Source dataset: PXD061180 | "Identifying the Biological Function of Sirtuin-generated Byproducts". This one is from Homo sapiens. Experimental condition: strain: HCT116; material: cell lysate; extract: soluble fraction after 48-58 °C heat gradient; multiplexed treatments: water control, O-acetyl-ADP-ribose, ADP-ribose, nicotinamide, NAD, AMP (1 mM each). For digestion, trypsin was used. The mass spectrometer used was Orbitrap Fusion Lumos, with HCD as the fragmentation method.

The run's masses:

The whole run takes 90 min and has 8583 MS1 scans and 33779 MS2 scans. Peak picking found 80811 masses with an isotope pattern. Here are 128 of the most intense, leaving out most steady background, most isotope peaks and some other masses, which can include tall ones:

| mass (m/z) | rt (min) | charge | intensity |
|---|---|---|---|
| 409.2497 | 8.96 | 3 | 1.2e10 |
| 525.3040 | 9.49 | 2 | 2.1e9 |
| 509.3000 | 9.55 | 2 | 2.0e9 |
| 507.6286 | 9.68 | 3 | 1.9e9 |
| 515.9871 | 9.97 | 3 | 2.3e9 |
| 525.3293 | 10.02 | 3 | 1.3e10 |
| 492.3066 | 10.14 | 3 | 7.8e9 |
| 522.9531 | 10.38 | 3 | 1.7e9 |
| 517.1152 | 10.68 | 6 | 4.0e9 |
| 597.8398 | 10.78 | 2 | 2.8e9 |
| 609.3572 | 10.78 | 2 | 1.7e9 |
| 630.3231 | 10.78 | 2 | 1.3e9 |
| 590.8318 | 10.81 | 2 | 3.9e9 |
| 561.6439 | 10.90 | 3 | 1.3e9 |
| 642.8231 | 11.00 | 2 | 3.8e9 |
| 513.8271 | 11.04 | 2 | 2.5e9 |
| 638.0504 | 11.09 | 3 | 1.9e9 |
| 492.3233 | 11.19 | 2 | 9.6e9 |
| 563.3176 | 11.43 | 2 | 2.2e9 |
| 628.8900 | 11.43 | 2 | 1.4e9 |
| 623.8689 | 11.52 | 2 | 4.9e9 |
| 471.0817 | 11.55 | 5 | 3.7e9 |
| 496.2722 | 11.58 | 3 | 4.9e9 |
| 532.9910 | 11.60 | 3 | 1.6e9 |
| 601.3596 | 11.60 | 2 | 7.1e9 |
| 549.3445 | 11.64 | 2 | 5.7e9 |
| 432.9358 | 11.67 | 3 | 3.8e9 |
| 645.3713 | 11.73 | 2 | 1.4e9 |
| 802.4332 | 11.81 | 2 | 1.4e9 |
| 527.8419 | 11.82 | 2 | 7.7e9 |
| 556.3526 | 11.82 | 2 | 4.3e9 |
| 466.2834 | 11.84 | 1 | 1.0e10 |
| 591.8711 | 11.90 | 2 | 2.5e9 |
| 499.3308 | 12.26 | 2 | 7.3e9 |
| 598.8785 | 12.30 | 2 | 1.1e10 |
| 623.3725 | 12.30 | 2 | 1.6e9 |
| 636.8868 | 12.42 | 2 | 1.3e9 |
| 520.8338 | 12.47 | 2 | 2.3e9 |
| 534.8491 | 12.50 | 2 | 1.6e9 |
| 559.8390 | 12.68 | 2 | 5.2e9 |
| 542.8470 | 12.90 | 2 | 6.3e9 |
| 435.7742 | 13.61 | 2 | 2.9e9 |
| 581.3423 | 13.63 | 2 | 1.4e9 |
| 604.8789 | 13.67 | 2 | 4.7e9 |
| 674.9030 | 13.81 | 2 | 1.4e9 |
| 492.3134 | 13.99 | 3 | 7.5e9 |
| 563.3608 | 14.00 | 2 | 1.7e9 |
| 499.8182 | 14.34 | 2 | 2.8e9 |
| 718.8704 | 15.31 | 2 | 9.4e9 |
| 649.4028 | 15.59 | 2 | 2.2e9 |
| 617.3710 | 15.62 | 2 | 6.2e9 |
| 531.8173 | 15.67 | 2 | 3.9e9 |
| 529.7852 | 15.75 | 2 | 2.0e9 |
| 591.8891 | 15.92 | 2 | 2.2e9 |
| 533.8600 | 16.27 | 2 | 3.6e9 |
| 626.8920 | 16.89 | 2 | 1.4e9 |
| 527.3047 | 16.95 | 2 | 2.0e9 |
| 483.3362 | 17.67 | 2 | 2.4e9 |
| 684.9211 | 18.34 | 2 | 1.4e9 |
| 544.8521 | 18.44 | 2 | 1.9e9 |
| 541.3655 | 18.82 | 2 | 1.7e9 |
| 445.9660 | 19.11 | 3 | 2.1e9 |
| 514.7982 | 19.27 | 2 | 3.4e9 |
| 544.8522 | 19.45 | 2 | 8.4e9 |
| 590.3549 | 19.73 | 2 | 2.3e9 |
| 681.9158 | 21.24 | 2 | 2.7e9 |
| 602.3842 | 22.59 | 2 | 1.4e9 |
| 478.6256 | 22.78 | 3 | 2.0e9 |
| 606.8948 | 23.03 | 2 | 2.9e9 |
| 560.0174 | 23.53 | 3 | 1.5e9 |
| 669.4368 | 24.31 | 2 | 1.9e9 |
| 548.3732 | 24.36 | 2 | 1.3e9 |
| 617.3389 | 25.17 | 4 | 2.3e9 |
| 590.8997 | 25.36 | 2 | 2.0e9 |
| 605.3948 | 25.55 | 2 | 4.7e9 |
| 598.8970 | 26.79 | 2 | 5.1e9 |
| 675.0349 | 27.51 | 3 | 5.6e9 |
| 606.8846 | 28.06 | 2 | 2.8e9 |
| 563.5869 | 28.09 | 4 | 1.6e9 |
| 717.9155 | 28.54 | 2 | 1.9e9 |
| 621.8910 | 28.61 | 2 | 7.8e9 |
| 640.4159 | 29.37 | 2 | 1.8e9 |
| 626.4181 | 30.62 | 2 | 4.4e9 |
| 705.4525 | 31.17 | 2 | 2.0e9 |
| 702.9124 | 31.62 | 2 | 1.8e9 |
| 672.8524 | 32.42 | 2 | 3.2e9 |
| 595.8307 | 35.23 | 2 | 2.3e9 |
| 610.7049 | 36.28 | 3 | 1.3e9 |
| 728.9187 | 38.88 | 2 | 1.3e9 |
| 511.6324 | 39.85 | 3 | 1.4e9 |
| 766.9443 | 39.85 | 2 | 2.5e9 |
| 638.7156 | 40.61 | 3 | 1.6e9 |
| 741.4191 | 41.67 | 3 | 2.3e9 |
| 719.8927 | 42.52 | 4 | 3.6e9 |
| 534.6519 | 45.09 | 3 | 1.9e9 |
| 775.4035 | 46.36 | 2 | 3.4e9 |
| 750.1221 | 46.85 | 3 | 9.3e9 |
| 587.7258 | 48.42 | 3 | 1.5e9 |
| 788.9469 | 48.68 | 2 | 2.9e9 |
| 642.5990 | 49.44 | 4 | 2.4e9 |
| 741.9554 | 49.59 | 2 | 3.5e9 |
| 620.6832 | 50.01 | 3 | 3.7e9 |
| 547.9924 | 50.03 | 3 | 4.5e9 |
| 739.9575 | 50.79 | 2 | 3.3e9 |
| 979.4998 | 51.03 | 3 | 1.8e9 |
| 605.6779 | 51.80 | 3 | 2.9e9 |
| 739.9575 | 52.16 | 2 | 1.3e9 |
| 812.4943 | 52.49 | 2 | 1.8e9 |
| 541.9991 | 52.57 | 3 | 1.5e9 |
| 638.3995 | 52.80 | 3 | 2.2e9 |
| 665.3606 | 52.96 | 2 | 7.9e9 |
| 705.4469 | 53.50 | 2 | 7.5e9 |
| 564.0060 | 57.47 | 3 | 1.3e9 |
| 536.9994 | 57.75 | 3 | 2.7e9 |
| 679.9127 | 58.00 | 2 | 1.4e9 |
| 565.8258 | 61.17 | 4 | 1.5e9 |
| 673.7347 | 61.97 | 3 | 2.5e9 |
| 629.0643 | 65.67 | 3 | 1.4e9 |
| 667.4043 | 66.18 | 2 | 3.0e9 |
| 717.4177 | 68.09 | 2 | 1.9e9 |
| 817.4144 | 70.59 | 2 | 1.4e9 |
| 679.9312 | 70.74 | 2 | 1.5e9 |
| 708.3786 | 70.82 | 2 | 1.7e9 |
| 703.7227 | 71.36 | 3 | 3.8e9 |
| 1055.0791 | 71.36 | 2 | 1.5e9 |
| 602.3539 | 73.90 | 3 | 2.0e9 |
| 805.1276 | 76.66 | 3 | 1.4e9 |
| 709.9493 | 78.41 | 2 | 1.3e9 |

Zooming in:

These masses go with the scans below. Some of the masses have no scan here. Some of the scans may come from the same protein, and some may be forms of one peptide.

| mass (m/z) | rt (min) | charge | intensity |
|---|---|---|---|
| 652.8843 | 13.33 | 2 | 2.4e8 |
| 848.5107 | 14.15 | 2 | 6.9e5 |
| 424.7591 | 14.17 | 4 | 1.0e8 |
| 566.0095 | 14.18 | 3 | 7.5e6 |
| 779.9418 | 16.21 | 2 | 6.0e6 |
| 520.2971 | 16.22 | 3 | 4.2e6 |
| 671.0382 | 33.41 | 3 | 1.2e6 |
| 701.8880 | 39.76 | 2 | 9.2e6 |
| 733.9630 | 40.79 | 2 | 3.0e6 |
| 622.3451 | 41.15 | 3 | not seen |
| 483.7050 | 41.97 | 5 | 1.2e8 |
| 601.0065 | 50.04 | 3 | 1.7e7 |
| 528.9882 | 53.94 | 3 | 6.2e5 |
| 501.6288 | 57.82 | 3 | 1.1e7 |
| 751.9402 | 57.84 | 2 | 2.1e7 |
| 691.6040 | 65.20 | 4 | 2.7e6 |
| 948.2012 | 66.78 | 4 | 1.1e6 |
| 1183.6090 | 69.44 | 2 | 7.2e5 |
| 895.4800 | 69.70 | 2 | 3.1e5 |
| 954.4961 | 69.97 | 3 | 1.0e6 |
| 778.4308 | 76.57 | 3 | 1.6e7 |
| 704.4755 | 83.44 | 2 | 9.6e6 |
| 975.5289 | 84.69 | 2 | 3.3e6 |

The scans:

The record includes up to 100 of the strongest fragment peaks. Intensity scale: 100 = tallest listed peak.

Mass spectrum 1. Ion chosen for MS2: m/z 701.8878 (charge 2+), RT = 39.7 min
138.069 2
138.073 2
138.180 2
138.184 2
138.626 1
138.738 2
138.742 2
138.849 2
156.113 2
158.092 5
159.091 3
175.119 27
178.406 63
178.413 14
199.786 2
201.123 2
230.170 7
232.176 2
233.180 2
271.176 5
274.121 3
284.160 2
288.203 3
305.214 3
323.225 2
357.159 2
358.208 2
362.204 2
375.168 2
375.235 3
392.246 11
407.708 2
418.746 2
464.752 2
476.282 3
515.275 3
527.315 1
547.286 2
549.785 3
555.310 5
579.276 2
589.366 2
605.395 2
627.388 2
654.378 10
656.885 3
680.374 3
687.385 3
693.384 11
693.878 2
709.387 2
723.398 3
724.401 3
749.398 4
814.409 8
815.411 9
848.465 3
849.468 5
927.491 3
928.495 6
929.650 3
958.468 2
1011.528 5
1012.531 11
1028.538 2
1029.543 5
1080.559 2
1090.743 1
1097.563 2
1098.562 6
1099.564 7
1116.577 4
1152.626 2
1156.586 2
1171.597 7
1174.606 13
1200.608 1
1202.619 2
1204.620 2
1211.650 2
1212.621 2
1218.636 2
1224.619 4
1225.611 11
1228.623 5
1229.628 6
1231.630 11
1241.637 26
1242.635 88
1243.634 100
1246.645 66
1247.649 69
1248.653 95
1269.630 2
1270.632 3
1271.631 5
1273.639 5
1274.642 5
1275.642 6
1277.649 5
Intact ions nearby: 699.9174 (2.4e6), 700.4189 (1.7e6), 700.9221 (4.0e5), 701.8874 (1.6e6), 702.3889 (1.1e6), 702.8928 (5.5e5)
Call: (tmtpro)-SYVC(cam)LTSLR
Confidence in the match: 0.90
Alternatives: none found
Protein: Transcriptional regulator Kaiso (ZBTB33, Q86T24)
Annotation:
158.092 → y1-NH3
175.119 → y1
271.176 → y2-NH3
288.203 → y2
305.214 → intact tag
358.208 → y3-NH3
375.235 → y3
392.246 → b1
476.282 → y4
527.315 → a2
555.310 → b2
589.366 → y5
654.378 → b3
749.398 → y6
814.409 → b4
848.465 → y7
927.491 → b5
1011.528 → y8
1028.538 → b6
1097.563 → b7-H2O

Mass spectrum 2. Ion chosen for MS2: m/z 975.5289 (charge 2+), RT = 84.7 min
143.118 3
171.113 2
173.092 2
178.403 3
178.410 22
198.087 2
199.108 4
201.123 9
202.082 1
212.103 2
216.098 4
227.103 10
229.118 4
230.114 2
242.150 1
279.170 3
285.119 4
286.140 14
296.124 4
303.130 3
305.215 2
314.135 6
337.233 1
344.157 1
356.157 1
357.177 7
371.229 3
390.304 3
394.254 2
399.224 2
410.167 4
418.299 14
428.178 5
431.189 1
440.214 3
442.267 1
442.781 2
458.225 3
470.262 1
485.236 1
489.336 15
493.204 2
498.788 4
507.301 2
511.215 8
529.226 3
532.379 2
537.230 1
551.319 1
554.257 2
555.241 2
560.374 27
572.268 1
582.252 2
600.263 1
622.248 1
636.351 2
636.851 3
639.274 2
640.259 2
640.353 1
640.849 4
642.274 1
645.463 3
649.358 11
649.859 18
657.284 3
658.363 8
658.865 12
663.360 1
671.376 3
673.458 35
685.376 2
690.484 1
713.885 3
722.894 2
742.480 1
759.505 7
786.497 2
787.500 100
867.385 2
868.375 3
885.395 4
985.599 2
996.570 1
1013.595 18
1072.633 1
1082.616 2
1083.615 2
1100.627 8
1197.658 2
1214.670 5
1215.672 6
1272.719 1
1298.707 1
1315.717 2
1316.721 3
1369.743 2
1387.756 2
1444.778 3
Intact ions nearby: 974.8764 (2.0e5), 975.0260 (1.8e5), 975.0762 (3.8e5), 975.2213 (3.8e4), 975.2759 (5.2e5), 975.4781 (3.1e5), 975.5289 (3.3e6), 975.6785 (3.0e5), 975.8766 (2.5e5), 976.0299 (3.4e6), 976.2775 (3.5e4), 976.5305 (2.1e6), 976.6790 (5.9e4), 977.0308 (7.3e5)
Call: (tmtpro)-LAALNPESNTAGLDIF
Confidence in the match: 0.99
Alternatives: none found
Protein: Chloride intracellular channel protein 1 (CLIC1, O00299)
Annotation:
143.118 → internal GL-CO
171.113 → internal GL
173.092 → internal TA
198.087 → internal NT-H2O
199.108 → internal PE-CO
201.123 → internal LD-CO
202.082 → internal SN
212.103 → internal NP
216.098 → internal NT
227.103 → internal PE
229.118 → internal LD
230.114 → internal TAG
242.150 → internal AGL
279.170 → y2
285.119 → internal SNT-H2O
286.140 → internal GLD
296.124 → internal PES-H2O
303.130 → internal SNT
305.215 → intact tag
314.135 → internal PES
344.157 → internal NTAG
357.177 → internal AGLD
390.304 → a1
399.224 → internal GLDI
418.299 → b1
428.178 → internal NPES
489.336 → b2
529.226 → internal PESNT
532.379 → a3
560.374 → b3
600.263 → internal PESNTA
645.463 → a4
673.458 → b4
759.505 → a5
787.500 → b5
985.599 → a7
996.570 → b7-NH3
1013.595 → b7
1072.633 → a8
1082.616 → b8-H2O
1083.615 → b8-H2O M+1
1100.627 → b8
1214.670 → b9
1215.672 → b9 M+1
1315.717 → b10
1316.721 → b10 M+1

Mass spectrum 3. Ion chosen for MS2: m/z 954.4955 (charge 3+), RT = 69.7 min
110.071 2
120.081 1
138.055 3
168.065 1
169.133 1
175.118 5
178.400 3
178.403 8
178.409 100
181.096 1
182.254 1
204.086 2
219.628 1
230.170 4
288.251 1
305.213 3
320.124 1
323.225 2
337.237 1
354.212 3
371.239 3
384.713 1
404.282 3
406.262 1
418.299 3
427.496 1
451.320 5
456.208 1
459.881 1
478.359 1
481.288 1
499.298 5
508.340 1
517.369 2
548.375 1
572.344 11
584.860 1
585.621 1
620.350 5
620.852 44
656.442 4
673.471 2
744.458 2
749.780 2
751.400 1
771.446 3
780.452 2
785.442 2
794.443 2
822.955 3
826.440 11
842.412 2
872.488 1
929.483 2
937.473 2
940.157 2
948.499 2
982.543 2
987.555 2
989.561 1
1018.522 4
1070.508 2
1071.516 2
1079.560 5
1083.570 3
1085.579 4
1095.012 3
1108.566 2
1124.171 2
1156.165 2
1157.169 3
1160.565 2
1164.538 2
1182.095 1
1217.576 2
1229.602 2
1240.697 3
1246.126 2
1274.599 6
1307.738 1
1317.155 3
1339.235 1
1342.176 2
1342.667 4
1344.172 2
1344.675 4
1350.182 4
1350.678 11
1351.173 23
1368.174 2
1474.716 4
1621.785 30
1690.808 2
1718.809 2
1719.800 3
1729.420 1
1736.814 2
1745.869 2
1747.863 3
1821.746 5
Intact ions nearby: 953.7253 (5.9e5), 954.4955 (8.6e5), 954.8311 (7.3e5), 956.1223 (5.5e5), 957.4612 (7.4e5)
Call: (tmtpro)-VLRPPGGGSN(deam)FSLGFDEPTEQPVR
Confidence in the match: 0.99
Alternatives: none found
Protein: Jupiter microtubule associated homolog 1 (JPT1, Q9UK76)
Annotation:
120.081 → immonium F
175.118 → y1
305.213 → intact tag
320.124 → internal GFD
337.237 → b3++
354.212 → y3-NH3
371.239 → y3
404.282 → b1
456.208 → internal PTEQ
481.288 → y4-H2O
499.298 → y4
517.369 → b2
620.852 → b10++
656.442 → b3-NH3
673.471 → b3
785.442 → b13-H2O++
794.443 → b13++
822.955 → b14++
826.440 → y7
937.473 → y8-H2O
948.499 → prec-H2O+++
1018.522 → b17++
1070.508 → y9
1071.516 → y9 M+1
1095.012 → y21++
1108.566 → b19-H2O++
1164.538 → y22-NH3++
1182.095 → b20++
1217.576 → y10
1229.602 → y23++
1240.697 → b10
1246.126 → b21++
1274.599 → y11
1344.172 → b23++
1344.675 → b23++ M+1
1474.716 → y13
1621.785 → y14
1718.809 → y15-H2O
1719.800 → y15-H2O M+1
1736.814 → y15

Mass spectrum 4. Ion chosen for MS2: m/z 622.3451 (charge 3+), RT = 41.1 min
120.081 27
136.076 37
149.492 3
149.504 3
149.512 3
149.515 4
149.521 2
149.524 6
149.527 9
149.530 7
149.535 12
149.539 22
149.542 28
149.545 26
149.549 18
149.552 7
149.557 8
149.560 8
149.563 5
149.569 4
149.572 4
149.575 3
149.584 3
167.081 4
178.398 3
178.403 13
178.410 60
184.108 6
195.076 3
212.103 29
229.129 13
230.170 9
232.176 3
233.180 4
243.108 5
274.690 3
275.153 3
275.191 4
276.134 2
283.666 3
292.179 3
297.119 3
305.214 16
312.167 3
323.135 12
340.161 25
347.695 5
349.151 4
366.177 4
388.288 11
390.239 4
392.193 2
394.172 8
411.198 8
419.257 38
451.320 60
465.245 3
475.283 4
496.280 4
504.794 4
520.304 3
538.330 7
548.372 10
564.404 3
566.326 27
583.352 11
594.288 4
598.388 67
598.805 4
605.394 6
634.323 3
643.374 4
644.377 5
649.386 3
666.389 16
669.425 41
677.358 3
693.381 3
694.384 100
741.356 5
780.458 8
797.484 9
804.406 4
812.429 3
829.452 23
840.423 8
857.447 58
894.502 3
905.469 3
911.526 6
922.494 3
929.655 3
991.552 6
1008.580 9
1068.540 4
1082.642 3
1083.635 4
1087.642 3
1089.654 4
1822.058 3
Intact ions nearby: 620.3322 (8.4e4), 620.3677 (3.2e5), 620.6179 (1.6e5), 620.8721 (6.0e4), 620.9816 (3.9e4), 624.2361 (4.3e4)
Call: (tmtpro)-NFQYPNQAFK(tmtpro)
Confidence in the match: 0.99
Alternatives: none found
Protein: Cytosolic phospholipase A2 (PLA2G4A, P47712)
Annotation:
120.081 → immonium F
136.076 → immonium Y
184.108 → internal PN-CO
212.103 → internal PN
243.108 → internal NQ
276.134 → internal FQ
305.214 → intact tag
340.161 → internal PNQ
411.198 → internal PNQA
419.257 → b1
451.320 → y1
496.280 → y6-NH3++
504.794 → y6++
538.330 → a2
566.326 → b2
598.388 → y2
666.389 → a3
669.425 → y3
677.358 → b3-NH3
694.384 → b3
780.458 → y4-NH3
797.484 → y4
829.452 → a4
840.423 → b4-NH3
857.447 → b4
894.502 → y5-NH3
911.526 → y5
991.552 → y6-NH3
1008.580 → y6
1068.540 → b6

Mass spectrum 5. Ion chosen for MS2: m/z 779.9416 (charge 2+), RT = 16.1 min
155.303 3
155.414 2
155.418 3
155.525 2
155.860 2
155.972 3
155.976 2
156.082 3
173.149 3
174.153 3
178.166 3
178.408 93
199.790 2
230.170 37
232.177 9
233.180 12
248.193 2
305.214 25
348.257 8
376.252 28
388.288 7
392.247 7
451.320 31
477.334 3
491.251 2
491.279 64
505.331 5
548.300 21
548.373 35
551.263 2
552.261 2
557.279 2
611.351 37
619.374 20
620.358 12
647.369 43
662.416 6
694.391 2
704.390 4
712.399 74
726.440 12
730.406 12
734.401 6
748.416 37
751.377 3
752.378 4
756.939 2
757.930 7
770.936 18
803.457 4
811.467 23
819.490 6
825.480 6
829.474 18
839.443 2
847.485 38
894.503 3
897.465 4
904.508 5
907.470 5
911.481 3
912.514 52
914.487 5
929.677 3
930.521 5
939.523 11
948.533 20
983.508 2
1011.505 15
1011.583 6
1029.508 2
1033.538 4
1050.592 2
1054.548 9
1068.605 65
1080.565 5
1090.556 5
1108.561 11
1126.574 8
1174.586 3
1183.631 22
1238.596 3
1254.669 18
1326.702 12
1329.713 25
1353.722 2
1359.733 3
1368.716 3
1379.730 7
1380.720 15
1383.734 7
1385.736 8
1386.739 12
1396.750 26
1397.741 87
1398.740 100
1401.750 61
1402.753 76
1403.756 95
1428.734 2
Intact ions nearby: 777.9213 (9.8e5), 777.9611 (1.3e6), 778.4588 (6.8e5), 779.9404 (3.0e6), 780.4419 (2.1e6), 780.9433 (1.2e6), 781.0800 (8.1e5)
Call: (tmtpro)-ADGVTVTC(cam)K(tmtpro)
Confidence in the match: 0.99
Alternatives: none found
Protein: Nectin-2 (NECTIN2, Q92692)
Annotation:
305.214 → intact tag
348.257 → a1
376.252 → b1
451.320 → y1
491.279 → b2
548.300 → b3
611.351 → y2
619.374 → a4
647.369 → b4
694.391 → y3-H2O
712.399 → y3
730.406 → b5-H2O
748.416 → b5
770.936 → prec-H2O++
811.467 → y4
819.490 → a6
829.474 → b6-H2O
847.485 → b6
894.503 → y5-H2O
912.514 → y5
930.521 → b7-H2O
948.533 → b7
1011.583 → y6
1050.592 → y7-H2O
1068.605 → y7
1080.565 → a8
1090.556 → b8-H2O
1108.561 → b8
1183.631 → y8

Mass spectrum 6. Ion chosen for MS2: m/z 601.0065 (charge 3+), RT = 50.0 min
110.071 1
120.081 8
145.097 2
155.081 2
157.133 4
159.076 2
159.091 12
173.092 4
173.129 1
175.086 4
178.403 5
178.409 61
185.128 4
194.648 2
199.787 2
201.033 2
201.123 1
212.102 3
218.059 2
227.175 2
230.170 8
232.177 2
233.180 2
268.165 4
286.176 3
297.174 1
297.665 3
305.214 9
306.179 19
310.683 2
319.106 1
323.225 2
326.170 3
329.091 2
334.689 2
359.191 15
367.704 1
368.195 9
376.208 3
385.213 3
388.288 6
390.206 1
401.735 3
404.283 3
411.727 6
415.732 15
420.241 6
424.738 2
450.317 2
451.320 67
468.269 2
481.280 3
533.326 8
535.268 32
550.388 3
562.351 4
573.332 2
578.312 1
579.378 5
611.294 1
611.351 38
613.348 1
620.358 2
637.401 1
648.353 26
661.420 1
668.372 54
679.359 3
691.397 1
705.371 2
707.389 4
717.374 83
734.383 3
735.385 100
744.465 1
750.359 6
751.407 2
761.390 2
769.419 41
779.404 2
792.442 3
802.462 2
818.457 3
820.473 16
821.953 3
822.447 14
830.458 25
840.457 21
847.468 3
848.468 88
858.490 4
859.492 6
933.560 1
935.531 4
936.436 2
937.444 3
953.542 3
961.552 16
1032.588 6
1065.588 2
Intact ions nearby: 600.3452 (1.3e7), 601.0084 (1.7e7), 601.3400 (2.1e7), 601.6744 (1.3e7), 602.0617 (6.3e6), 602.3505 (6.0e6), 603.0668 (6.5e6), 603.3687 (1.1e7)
Call: (tmtpro)-DDISILATGC(cam)K(tmtpro)
Confidence in the match: 0.99
Alternatives: none found
Protein: TP53-binding protein 1 (TP53BP1, Q12888)
Annotation:
145.097 → internal AT-CO
155.081 → internal AT-H2O
157.133 → internal LA-CO
159.076 → internal TG
173.092 → internal AT
173.129 → internal IS-CO
185.128 → internal LA
201.123 → internal IS
218.059 → internal GC(cam)
227.175 → internal IL
268.165 → internal LAT-H2O
286.176 → internal LAT
297.665 → y2-NH3++
305.214 → intact tag
306.179 → y2++
319.106 → internal TGC(cam)
334.689 → y3++
376.208 → y4-H2O++
385.213 → y4++
411.727 → y5-H2O++
420.241 → b1
451.320 → y1
468.269 → y6-H2O++
535.268 → b2
611.351 → y2
620.358 → a3
648.353 → b3
668.372 → y3
707.389 → a4
717.374 → b4-H2O
735.385 → b4
751.407 → y4-H2O
769.419 → y4
820.473 → a5
822.447 → y5-H2O
830.458 → b5-H2O
840.457 → y5
848.468 → b5
933.560 → a6
935.531 → y6-H2O
953.542 → y6
961.552 → b6
1032.588 → b7

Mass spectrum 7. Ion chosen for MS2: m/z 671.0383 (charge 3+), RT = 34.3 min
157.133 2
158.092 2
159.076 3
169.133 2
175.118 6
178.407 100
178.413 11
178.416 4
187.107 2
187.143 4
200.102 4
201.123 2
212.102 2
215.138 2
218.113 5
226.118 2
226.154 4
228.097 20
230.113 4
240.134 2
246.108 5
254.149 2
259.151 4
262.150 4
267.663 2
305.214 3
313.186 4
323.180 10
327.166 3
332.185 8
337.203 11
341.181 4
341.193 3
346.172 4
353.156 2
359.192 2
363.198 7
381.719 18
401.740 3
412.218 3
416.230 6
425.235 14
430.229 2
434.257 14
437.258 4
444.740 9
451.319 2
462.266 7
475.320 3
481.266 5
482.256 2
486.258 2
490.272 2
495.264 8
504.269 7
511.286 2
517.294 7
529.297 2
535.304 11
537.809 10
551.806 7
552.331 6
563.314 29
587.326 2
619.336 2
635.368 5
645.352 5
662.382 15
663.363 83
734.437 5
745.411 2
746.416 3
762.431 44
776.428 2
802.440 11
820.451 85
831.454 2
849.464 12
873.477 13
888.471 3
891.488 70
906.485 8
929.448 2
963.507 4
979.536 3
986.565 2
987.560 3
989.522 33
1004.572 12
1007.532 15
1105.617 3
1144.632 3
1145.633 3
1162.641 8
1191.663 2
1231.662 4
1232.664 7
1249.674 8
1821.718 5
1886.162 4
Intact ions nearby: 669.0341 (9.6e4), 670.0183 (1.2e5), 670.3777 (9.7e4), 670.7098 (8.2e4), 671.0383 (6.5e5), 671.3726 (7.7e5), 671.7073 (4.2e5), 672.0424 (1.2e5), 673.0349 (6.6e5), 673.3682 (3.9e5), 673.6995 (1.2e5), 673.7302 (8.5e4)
Call: (tmtpro)-ETQVSGTLAGTVTVTSR
Confidence in the match: 0.99
Alternatives: none found
Protein: Nectin-2 (NECTIN2, Q92692)
Annotation:
158.092 → y1-NH3
159.076 → internal GT
175.118 → y1
187.107 → internal VS
187.143 → internal TL-CO
201.123 → internal TV
212.102 → internal TQ-H2O
215.138 → internal TL
228.097 → internal SGT-H2O
230.113 → internal TQ
246.108 → internal SGT
262.150 → y2
305.214 → intact tag
323.180 → y6-NH3++
346.172 → y3-NH3
359.192 → internal SGTL
363.198 → y3
434.257 → b1
462.266 → y4
517.294 → b2-H2O
535.304 → b2
563.314 → y5
635.368 → a3
645.352 → b3-H2O
662.382 → y6
663.363 → b3
734.437 → a4
745.411 → b4-NH3
762.431 → b4
802.440 → y8-H2O
820.451 → y8
831.454 → b5-H2O
849.464 → b5
873.477 → y9-H2O
888.471 → b6-H2O
891.488 → y9
906.485 → b6
979.536 → a7
986.565 → y10-H2O
989.522 → b7-H2O
1004.572 → y10
1007.532 → b7
1105.617 → y11
1144.632 → y12-H2O
1145.633 → y12-H2O M+1
1162.641 → y12
1191.663 → b9
1249.674 → y13

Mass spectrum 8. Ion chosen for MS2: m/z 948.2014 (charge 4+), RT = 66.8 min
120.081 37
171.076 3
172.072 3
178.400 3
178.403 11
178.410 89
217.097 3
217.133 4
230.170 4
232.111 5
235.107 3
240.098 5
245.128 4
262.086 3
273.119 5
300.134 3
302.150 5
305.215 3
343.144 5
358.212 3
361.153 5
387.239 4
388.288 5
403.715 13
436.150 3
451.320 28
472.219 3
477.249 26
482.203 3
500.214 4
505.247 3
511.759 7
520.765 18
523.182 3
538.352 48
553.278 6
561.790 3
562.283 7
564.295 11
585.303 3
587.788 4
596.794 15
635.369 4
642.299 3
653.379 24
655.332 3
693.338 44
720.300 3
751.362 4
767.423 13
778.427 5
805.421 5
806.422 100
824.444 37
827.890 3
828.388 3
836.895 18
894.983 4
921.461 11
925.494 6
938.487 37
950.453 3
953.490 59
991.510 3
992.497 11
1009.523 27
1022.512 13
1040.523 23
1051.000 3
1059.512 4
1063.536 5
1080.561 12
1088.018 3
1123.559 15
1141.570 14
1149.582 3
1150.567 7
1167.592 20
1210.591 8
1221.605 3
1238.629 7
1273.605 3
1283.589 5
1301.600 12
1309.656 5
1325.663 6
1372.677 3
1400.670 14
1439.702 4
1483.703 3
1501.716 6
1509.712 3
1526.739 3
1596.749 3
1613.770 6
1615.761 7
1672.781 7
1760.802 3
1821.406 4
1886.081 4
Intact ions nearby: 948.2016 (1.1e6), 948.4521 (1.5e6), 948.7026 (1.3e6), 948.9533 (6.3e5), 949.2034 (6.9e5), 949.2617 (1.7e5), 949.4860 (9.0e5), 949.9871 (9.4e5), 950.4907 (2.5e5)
Call: (tmtpro)-GSDELFSTC(cam)VTNGPFIM(ox)SSNSASAANGNDSK(tmtpro)
Confidence in the match: 0.99
Alternatives: none found
Protein: Polypyrimidine tract-binding protein 1 (PTBP1, P26599)
Annotation:
120.081 → immonium F
172.072 → internal NG
217.097 → internal FS-H2O
217.133 → internal PF-CO
235.107 → internal FS
245.128 → internal PF
262.086 → internal TC(cam)
273.119 → internal TNG
302.150 → internal GPF
305.215 → intact tag
343.144 → internal TC(cam)V-H2O
358.212 → internal PFI
361.153 → internal TC(cam)V
436.150 → internal M(ox)SSN
451.320 → y1
505.247 → internal PFIM(ox)
538.352 → y2
564.295 → b3
635.369 → y3-H2O
653.379 → y3
693.338 → b4
767.423 → y4
778.427 → a5
806.422 → b5
824.444 → y5
921.461 → y6-NH3
925.494 → a6
938.487 → y6
953.490 → b6
991.510 → y7-H2O
992.497 → y7-NH3
1009.523 → y7
1022.512 → b7-H2O
1040.523 → b7
1051.000 → y18-NH3++
1059.512 → y18++
1063.536 → y8-NH3
1080.561 → y8
1088.018 → y19++
1123.559 → b8-H2O
1141.570 → b8
1149.582 → y9-H2O
1150.567 → y9-NH3
1167.592 → y9
1221.605 → y10-NH3
1238.629 → y10
1273.605 → a9
1283.589 → b9-H2O
1301.600 → b9
1325.663 → y11
1372.677 → a10
1400.670 → b10
1439.702 → y12
1483.703 → b11-H2O
1501.716 → b11
1509.712 → y13-NH3
1526.739 → y13
1596.749 → y14-NH3
1613.770 → y14
1615.761 → b12
1672.781 → b13
1760.802 → y15

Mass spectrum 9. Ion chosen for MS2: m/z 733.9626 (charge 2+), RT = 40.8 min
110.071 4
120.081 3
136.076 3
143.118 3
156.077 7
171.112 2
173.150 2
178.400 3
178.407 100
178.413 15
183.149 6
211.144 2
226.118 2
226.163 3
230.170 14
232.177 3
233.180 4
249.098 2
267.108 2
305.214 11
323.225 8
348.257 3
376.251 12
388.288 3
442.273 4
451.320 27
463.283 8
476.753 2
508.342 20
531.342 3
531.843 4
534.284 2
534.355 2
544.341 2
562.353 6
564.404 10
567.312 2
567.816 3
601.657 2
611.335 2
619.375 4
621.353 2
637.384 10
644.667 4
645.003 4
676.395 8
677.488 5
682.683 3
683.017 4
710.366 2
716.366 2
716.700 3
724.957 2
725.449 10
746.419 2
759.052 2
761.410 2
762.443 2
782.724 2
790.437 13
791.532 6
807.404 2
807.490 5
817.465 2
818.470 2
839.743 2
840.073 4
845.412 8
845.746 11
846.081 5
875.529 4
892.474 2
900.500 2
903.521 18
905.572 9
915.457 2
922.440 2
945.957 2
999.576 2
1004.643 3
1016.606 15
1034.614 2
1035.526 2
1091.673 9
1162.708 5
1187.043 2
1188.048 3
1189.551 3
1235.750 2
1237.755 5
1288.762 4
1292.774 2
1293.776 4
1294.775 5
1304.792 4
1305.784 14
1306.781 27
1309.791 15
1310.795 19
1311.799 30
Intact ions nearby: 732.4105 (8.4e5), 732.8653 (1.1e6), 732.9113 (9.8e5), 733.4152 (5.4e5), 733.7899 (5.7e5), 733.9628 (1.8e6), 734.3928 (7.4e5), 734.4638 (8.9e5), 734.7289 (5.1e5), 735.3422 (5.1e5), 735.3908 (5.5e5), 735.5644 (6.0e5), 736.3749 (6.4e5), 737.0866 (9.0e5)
Call: (tmtpro)-ASVNNLLK(tmtpro)
Confidence in the match: 0.99
Alternatives: none found
Protein: Spectrin alpha chain, non-erythrocytic 1 (SPTAN1, Q13813) (or a close relative)
Annotation:
305.214 → intact tag
348.257 → a1
376.251 → b1
451.320 → y1
463.283 → b2
534.355 → a3
544.341 → b3-H2O
562.353 → b3
564.404 → y2
676.395 → b4
677.488 → y3
724.957 → prec-H2O++
725.449 → prec-NH3++
762.443 → a5
790.437 → b5
791.532 → y4
875.529 → a6
903.521 → b6
905.572 → y5
999.576 → b7-NH3
1004.643 → y6
1016.606 → b7
1091.673 → y7

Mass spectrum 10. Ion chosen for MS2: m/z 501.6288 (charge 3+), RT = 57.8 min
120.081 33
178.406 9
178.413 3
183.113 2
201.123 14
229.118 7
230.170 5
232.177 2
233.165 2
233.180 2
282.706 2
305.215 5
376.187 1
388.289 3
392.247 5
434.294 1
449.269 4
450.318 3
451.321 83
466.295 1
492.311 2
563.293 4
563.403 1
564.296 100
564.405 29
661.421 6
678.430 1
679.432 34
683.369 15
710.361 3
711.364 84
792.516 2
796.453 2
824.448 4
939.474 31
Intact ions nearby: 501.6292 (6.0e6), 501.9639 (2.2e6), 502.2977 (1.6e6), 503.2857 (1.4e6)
Call: (tmtpro)-SGDFLDLK(tmtpro)
Confidence in the match: 0.99
Alternatives: none found
Protein: Jupiter microtubule associated homolog 1 (JPT1, Q9UK76)
Annotation:
120.081 → immonium F
201.123 → internal LD-CO
229.118 → internal LD
282.706 → y2++
305.215 → intact tag
376.187 → internal DFL
392.247 → b1
434.294 → y1-NH3
449.269 → b2
451.321 → y1
564.296 → b3
564.405 → y2
661.421 → y3-H2O
679.432 → y3
683.369 → a4
711.364 → b4
792.516 → y4
796.453 → a5
824.448 → b5
939.474 → b6

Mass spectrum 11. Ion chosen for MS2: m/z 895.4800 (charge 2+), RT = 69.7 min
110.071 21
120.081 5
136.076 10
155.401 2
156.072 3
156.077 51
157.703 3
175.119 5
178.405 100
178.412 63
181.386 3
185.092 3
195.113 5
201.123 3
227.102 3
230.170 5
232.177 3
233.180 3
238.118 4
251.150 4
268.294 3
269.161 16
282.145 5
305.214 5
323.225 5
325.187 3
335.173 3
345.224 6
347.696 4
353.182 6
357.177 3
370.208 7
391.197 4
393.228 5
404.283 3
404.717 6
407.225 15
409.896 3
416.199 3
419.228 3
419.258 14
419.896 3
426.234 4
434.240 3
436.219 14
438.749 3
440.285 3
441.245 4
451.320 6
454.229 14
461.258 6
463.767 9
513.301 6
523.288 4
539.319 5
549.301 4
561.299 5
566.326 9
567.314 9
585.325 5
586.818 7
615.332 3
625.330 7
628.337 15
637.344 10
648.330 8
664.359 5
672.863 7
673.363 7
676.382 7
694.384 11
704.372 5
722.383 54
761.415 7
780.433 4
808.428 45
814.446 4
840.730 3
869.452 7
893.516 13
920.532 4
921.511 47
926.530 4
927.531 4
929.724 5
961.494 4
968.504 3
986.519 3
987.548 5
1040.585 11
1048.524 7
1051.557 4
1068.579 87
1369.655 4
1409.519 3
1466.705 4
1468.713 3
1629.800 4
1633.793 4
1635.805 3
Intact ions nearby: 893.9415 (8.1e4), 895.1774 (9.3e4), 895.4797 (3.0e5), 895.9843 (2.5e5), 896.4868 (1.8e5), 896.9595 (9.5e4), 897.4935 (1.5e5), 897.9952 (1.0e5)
Call: (tmtpro)-NFQNIFPPSATLH
Confidence in the match: 0.99
Alternatives: none found
Protein: Polypyrimidine tract-binding protein 1 (PTBP1, P26599) (or a close relative)
Annotation:
110.071 → immonium H
120.081 → immonium F
156.077 → y1
185.092 → internal PS
195.113 → internal PP
251.150 → y2-H2O
269.161 → y2
282.145 → internal PPS
305.214 → intact tag
353.182 → internal PPSA
357.177 → internal PSAT
370.208 → y3
419.258 → b1
441.245 → y4
454.229 → internal PPSAT
549.301 → b2-NH3
566.326 → b2
567.314 → internal PPSATL
625.330 → y6
694.384 → b3
704.372 → y7-H2O
722.383 → y7
780.433 → a4
808.428 → b4
869.452 → y8
893.516 → a5
921.511 → b5
1040.585 → a6
1051.557 → b6-NH3
1068.579 → b6

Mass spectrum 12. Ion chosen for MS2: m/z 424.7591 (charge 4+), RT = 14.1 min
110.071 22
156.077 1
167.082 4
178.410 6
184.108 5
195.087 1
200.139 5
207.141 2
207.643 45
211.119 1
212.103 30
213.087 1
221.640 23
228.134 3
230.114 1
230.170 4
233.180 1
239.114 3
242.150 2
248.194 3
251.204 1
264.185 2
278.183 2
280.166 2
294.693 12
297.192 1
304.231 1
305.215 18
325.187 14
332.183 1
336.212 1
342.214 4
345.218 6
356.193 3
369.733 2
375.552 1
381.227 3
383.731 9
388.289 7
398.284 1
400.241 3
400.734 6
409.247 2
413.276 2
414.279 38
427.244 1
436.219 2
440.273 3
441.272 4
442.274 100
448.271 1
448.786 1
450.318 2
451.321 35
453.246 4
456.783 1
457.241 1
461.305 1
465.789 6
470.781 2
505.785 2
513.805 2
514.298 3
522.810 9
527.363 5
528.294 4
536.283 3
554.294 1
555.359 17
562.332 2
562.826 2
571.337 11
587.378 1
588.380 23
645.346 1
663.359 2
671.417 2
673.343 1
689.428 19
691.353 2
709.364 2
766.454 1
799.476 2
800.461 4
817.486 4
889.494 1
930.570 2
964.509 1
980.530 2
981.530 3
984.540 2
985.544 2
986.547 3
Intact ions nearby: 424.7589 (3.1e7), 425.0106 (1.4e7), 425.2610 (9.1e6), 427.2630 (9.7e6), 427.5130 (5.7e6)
Call: (tmtpro)-HLPNLQTHK(tmtpro)
Confidence in the match: 0.99
Alternatives: none found
Protein: TP53-binding protein 1 (TP53BP1, Q12888)
Annotation:
110.071 → immonium H
184.108 → internal PN-CO
200.139 → internal NL-CO
211.119 → internal TH-CO
212.103 → internal PN
221.640 → b1++
228.134 → internal NL
230.114 → internal QT
239.114 → internal TH
242.150 → internal LQ
278.183 → b2++
294.693 → y2++
305.215 → intact tag
325.187 → internal LPN
336.212 → y3-H2O++
345.218 → y3++
356.193 → internal NLQ
381.227 → y7+++
383.731 → b4++
400.241 → y4-H2O++
400.734 → y4-NH3++
409.247 → y4++
414.279 → a1
440.273 → b5++
442.274 → b1
451.321 → y1
453.246 → internal PNLQ
456.783 → y5-H2O++
457.241 → internal NLQT
465.789 → y5++
513.805 → y6-H2O++
514.298 → y6-NH3++
522.810 → y6++
527.363 → a2
554.294 → internal PNLQT
555.359 → b2
562.332 → y7-H2O++
562.826 → y7-NH3++
571.337 → y7++
588.380 → y2
671.417 → y3-H2O
689.428 → y3
691.353 → internal PNLQTH
766.454 → b4
799.476 → y4-H2O
800.461 → y4-NH3
817.486 → y4
930.570 → y5

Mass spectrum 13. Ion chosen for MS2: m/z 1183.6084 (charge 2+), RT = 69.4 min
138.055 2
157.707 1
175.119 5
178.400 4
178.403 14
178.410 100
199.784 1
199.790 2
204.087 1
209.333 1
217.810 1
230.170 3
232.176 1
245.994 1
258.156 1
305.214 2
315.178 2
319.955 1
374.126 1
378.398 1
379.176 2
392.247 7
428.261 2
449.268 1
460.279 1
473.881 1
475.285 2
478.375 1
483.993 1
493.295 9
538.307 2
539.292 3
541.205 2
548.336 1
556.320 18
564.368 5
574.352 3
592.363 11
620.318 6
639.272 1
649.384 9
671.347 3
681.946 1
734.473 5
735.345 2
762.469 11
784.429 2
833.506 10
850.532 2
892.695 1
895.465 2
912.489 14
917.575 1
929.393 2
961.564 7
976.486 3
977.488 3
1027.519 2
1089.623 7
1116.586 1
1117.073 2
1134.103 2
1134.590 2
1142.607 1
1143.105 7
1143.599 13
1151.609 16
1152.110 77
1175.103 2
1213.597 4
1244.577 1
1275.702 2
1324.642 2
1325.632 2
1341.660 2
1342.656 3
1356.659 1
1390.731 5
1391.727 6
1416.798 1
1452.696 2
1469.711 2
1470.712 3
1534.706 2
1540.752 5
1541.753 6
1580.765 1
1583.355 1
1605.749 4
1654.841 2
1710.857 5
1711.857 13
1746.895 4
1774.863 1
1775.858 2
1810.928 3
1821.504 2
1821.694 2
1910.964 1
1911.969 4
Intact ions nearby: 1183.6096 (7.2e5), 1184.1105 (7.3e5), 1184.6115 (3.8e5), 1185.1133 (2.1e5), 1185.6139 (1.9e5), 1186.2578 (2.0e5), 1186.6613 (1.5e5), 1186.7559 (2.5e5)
Call: (tmtpro)-STVGLAQQWDQLDQLGM(ox)R
Confidence in the match: 0.99
Alternatives: none found
Protein: Spectrin alpha chain, non-erythrocytic 1 (SPTAN1, Q13813)
Annotation:
175.119 → y1
258.156 → y2-CH4SO
305.214 → intact tag
315.178 → y3-CH4SO
379.176 → y3
392.247 → b1
428.261 → y4-CH4SO
475.285 → b2-H2O
493.295 → b2
556.320 → y5-CH4SO
564.368 → a3
574.352 → b3-H2O
592.363 → b3
620.318 → y5
649.384 → b4
671.347 → y6-CH4SO
734.473 → a5
735.345 → y6
762.469 → b5
784.429 → y7-CH4SO
833.506 → b6
912.489 → y8-CH4SO
961.564 → b7
976.486 → y8
977.488 → y8 M+1
1027.519 → y9-CH4SO
1089.623 → b8
1151.609 → prec-CH4SO++
1175.103 → prec-NH3++
1213.597 → y10-CH4SO
1275.702 → b9
1341.660 → y11-CH4SO
1342.656 → y11-CH4SO M+1
1390.731 → b10
1391.727 → b10 M+1
1469.711 → y12-CH4SO
1540.752 → y13-CH4SO
1541.753 → y13-CH4SO M+1
1710.857 → y15-CH4SO
1746.895 → b13
1774.863 → y15
1775.858 → y15 M+1
1910.964 → y17-CH4SO

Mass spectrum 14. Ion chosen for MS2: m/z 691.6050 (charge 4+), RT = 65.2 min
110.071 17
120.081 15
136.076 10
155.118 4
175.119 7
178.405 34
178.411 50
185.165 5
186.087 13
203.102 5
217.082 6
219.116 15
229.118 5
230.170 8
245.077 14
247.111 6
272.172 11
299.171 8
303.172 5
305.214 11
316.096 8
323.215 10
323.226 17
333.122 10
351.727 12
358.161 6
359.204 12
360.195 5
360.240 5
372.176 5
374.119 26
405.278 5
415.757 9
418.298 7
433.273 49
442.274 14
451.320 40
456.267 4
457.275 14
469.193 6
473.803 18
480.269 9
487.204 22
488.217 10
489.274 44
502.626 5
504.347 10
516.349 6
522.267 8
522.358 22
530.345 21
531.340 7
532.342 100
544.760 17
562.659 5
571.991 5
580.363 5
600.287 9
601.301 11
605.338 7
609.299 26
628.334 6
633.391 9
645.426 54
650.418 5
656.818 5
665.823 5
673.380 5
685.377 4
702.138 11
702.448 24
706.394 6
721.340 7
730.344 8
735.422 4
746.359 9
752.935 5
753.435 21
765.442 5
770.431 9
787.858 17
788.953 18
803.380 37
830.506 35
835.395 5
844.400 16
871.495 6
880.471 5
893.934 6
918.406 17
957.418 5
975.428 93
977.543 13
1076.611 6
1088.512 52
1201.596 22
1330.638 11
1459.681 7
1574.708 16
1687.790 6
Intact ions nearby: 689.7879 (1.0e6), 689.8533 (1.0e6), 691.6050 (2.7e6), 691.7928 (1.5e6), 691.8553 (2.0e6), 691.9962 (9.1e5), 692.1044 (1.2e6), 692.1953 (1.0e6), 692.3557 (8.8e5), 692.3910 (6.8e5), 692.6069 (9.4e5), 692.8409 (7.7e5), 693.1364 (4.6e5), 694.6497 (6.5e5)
Call: (tmtpro)-QVLGQM(ox)VIDEELLGDGHSYSPR
Confidence in the match: 0.99
Alternatives: none found
Protein: Proteasome subunit beta type-4 (PSMB4, P28070)
Annotation:
110.071 → immonium H
136.076 → immonium Y
175.119 → y1
186.087 → internal GQ
217.082 → internal DE-CO
219.116 → internal M(ox)V-CO
229.118 → internal ID
245.077 → internal DE
247.111 → internal M(ox)V
272.172 → y2
299.171 → internal LGQ
305.214 → intact tag
333.122 → internal GQM(ox)
358.161 → internal IDE
359.204 → y3
360.195 → internal M(ox)VI
372.176 → internal EEL
374.119 → internal DEE
405.278 → a1
433.273 → b1
487.204 → internal IDEE
488.217 → y9++
504.347 → a2
522.267 → y4
532.342 → b2
544.760 → y10++
601.301 → y11++
609.299 → y5
645.426 → b3
656.818 → y12-H2O++
665.823 → y12++
702.448 → b4
721.340 → y13-H2O++
730.344 → y13++
746.359 → y6
787.858 → y14++
803.380 → y7
830.506 → b5
835.395 → y15-H2O++
844.400 → y15++
893.934 → y16++
918.406 → y8
957.418 → y9-H2O
975.428 → y9
977.543 → b6
1076.611 → b7
1088.512 → y10
1201.596 → y11
1330.638 → y12
1459.681 → y13
1574.708 → y14
1687.790 → y15

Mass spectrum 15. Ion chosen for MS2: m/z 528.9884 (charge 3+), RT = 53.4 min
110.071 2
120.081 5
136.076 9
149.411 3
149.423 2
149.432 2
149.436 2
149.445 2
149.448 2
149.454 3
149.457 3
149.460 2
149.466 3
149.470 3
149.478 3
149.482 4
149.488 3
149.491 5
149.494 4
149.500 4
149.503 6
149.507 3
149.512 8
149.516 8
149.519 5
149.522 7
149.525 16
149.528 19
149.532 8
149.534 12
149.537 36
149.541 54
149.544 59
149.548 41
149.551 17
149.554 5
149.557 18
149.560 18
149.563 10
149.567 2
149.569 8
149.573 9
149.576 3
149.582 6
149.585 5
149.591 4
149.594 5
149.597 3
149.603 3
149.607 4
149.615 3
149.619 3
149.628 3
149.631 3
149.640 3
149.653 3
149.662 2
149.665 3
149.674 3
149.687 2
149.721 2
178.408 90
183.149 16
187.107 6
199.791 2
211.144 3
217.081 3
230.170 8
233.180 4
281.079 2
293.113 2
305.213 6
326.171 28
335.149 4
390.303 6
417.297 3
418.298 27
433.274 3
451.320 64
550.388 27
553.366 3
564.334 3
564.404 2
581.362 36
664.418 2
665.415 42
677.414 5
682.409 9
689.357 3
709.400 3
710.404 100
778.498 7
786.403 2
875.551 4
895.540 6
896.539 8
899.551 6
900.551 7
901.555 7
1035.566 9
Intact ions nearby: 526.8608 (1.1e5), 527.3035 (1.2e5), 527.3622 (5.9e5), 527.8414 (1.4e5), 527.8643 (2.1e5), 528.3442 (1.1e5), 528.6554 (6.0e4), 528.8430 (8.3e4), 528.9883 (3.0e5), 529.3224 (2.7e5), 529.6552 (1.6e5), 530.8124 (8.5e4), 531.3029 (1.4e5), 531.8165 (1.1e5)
Call: (tmtpro)-IYEPLDVK(tmtpro)
Confidence in the match: 0.99
Alternatives: none found
Protein: Cytosolic phospholipase A2 (PLA2G4A, P47712)
Annotation:
136.076 → immonium Y
305.213 → intact tag
326.171 → internal PLD
390.303 → a1
418.298 → b1
451.320 → y1
550.388 → y2
553.366 → a2
581.362 → b2
665.415 → y3
682.409 → a3
710.404 → b3
778.498 → y4
875.551 → y5
1035.566 → b6

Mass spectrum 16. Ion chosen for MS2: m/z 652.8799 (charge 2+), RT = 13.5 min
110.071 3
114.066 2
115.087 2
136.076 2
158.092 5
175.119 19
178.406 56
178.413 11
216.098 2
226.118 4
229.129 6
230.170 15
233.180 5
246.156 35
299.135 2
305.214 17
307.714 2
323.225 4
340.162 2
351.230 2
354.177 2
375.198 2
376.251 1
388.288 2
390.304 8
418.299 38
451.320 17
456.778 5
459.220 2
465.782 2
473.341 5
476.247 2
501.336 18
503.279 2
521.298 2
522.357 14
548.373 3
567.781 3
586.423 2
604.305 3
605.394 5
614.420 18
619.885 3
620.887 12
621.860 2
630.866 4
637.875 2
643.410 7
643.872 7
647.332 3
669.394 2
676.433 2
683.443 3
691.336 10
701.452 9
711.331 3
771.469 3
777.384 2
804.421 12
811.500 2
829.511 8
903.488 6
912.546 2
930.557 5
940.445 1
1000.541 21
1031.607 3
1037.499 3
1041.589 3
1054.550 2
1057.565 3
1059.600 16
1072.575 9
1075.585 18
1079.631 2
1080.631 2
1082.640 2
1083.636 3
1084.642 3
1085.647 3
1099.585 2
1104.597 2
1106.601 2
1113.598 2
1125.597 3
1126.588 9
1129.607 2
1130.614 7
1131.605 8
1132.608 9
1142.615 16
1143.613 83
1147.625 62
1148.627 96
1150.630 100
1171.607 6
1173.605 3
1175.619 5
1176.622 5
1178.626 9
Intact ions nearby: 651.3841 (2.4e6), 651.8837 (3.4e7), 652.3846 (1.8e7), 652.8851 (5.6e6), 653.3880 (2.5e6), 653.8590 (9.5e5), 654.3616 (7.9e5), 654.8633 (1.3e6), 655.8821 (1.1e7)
Call: (tmtpro)-PVLSQTEAR
Confidence in the match: 0.99
Alternatives: none found
Protein: Proteasome subunit beta type-4 (PSMB4, P28070)
Annotation:
158.092 → y1-NH3
175.119 → y1
229.129 → y2-NH3
246.156 → y2
305.214 → intact tag
375.198 → y3
459.220 → y4-NH3
473.341 → a2
476.247 → y4
501.336 → b2
586.423 → a3
604.305 → y5
614.420 → b3
643.872 → prec-H2O++
683.443 → b4-H2O
691.336 → y6
701.452 → b4
804.421 → y7
811.500 → b5-H2O
829.511 → b5
903.488 → y8
912.546 → b6-H2O
930.557 → b6
1031.607 → a7
1041.589 → b7-H2O
1059.600 → b7

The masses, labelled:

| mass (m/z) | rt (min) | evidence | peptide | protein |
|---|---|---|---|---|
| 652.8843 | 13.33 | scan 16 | (tmtpro)-PVLSQTEAR | PSMB4 |
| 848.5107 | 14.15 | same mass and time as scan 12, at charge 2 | (tmtpro)-HLPNLQTHK(tmtpro) | TP53BP1 |
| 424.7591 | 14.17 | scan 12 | (tmtpro)-HLPNLQTHK(tmtpro) | TP53BP1 |
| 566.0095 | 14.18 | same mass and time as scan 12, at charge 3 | (tmtpro)-HLPNLQTHK(tmtpro) | TP53BP1 |
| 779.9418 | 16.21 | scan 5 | (tmtpro)-ADGVTVTC(cam)K(tmtpro) | NECTIN2 |
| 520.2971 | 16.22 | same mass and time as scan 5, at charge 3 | (tmtpro)-ADGVTVTC(cam)K(tmtpro) | NECTIN2 |
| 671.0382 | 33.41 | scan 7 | (tmtpro)-ETQVSGTLAGTVTVTSR | NECTIN2 |
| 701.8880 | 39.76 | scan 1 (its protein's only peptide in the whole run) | (tmtpro)-SYVC(cam)LTSLR | ZBTB33 (rests on one peptide) |
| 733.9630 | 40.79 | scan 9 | (tmtpro)-ASVNNLLK(tmtpro) | SPTAN1 (or a close relative) |
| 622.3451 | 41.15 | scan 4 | (tmtpro)-NFQYPNQAFK(tmtpro) | PLA2G4A |
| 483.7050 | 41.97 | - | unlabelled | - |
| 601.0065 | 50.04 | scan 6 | (tmtpro)-DDISILATGC(cam)K(tmtpro) | TP53BP1 |
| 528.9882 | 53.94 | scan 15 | (tmtpro)-IYEPLDVK(tmtpro) | PLA2G4A |
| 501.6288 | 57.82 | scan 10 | (tmtpro)-SGDFLDLK(tmtpro) | JPT1 |
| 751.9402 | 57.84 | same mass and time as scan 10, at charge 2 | (tmtpro)-SGDFLDLK(tmtpro) | JPT1 |
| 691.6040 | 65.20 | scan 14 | (tmtpro)-QVLGQM(ox)VIDEELLGDGHSYSPR | PSMB4 |
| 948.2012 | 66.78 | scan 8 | (tmtpro)-GSDELFSTC(cam)VTNGPFIM(ox)SSNSASAANGNDSK(tmtpro) | PTBP1 |
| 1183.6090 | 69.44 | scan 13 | (tmtpro)-STVGLAQQWDQLDQLGM(ox)R | SPTAN1 |
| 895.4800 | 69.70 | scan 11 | (tmtpro)-NFQNIFPPSATLH | PTBP1 (or a close relative) |
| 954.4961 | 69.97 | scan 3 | (tmtpro)-VLRPPGGGSN(deam)FSLGFDEPTEQPVR | JPT1 |
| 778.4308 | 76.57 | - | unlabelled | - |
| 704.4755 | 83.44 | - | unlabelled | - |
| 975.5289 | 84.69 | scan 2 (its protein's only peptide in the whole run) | (tmtpro)-LAALNPESNTAGLDIF | CLIC1 (rests on one peptide) |

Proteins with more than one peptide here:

- Scans 3 and 10: 2 peptides of Jupiter microtubule associated homolog 1 (JPT1, Q9UK76). These scans cover residues 20-43 and 92-99 of its 154 residues.
- Scans 4 and 15: 2 peptides of Cytosolic phospholipase A2 (PLA2G4A, P47712). These scans cover residues 534-541 and 682-691 of its 749 residues.
- Scans 5 and 7: 2 peptides of Nectin-2 (NECTIN2, Q92692). These scans cover residues 206-222 and 231-239 of its 538 residues.
- Scans 6 and 12: 2 peptides of TP53-binding protein 1 (TP53BP1, Q12888). These scans cover residues 46-54 and 595-605 of its 1972 residues.
- Scans 8 and 11: 2 peptides of Polypyrimidine tract-binding protein 1 (PTBP1, P26599). These scans cover residues 15-45 and 471-483 of its 557 residues. 1 of the peptides could also come from a close relative.
- Scans 9 and 13: 2 peptides of Spectrin alpha chain, non-erythrocytic 1 (SPTAN1, Q13813). These scans cover residues 1691-1698 and 2286-2303 of its 2472 residues. 1 of the peptides could also come from a close relative.
- Scans 14 and 16: 2 peptides of Proteasome subunit beta type-4 (PSMB4, P28070). These scans cover residues 110-131 and 203-211 of its 264 residues.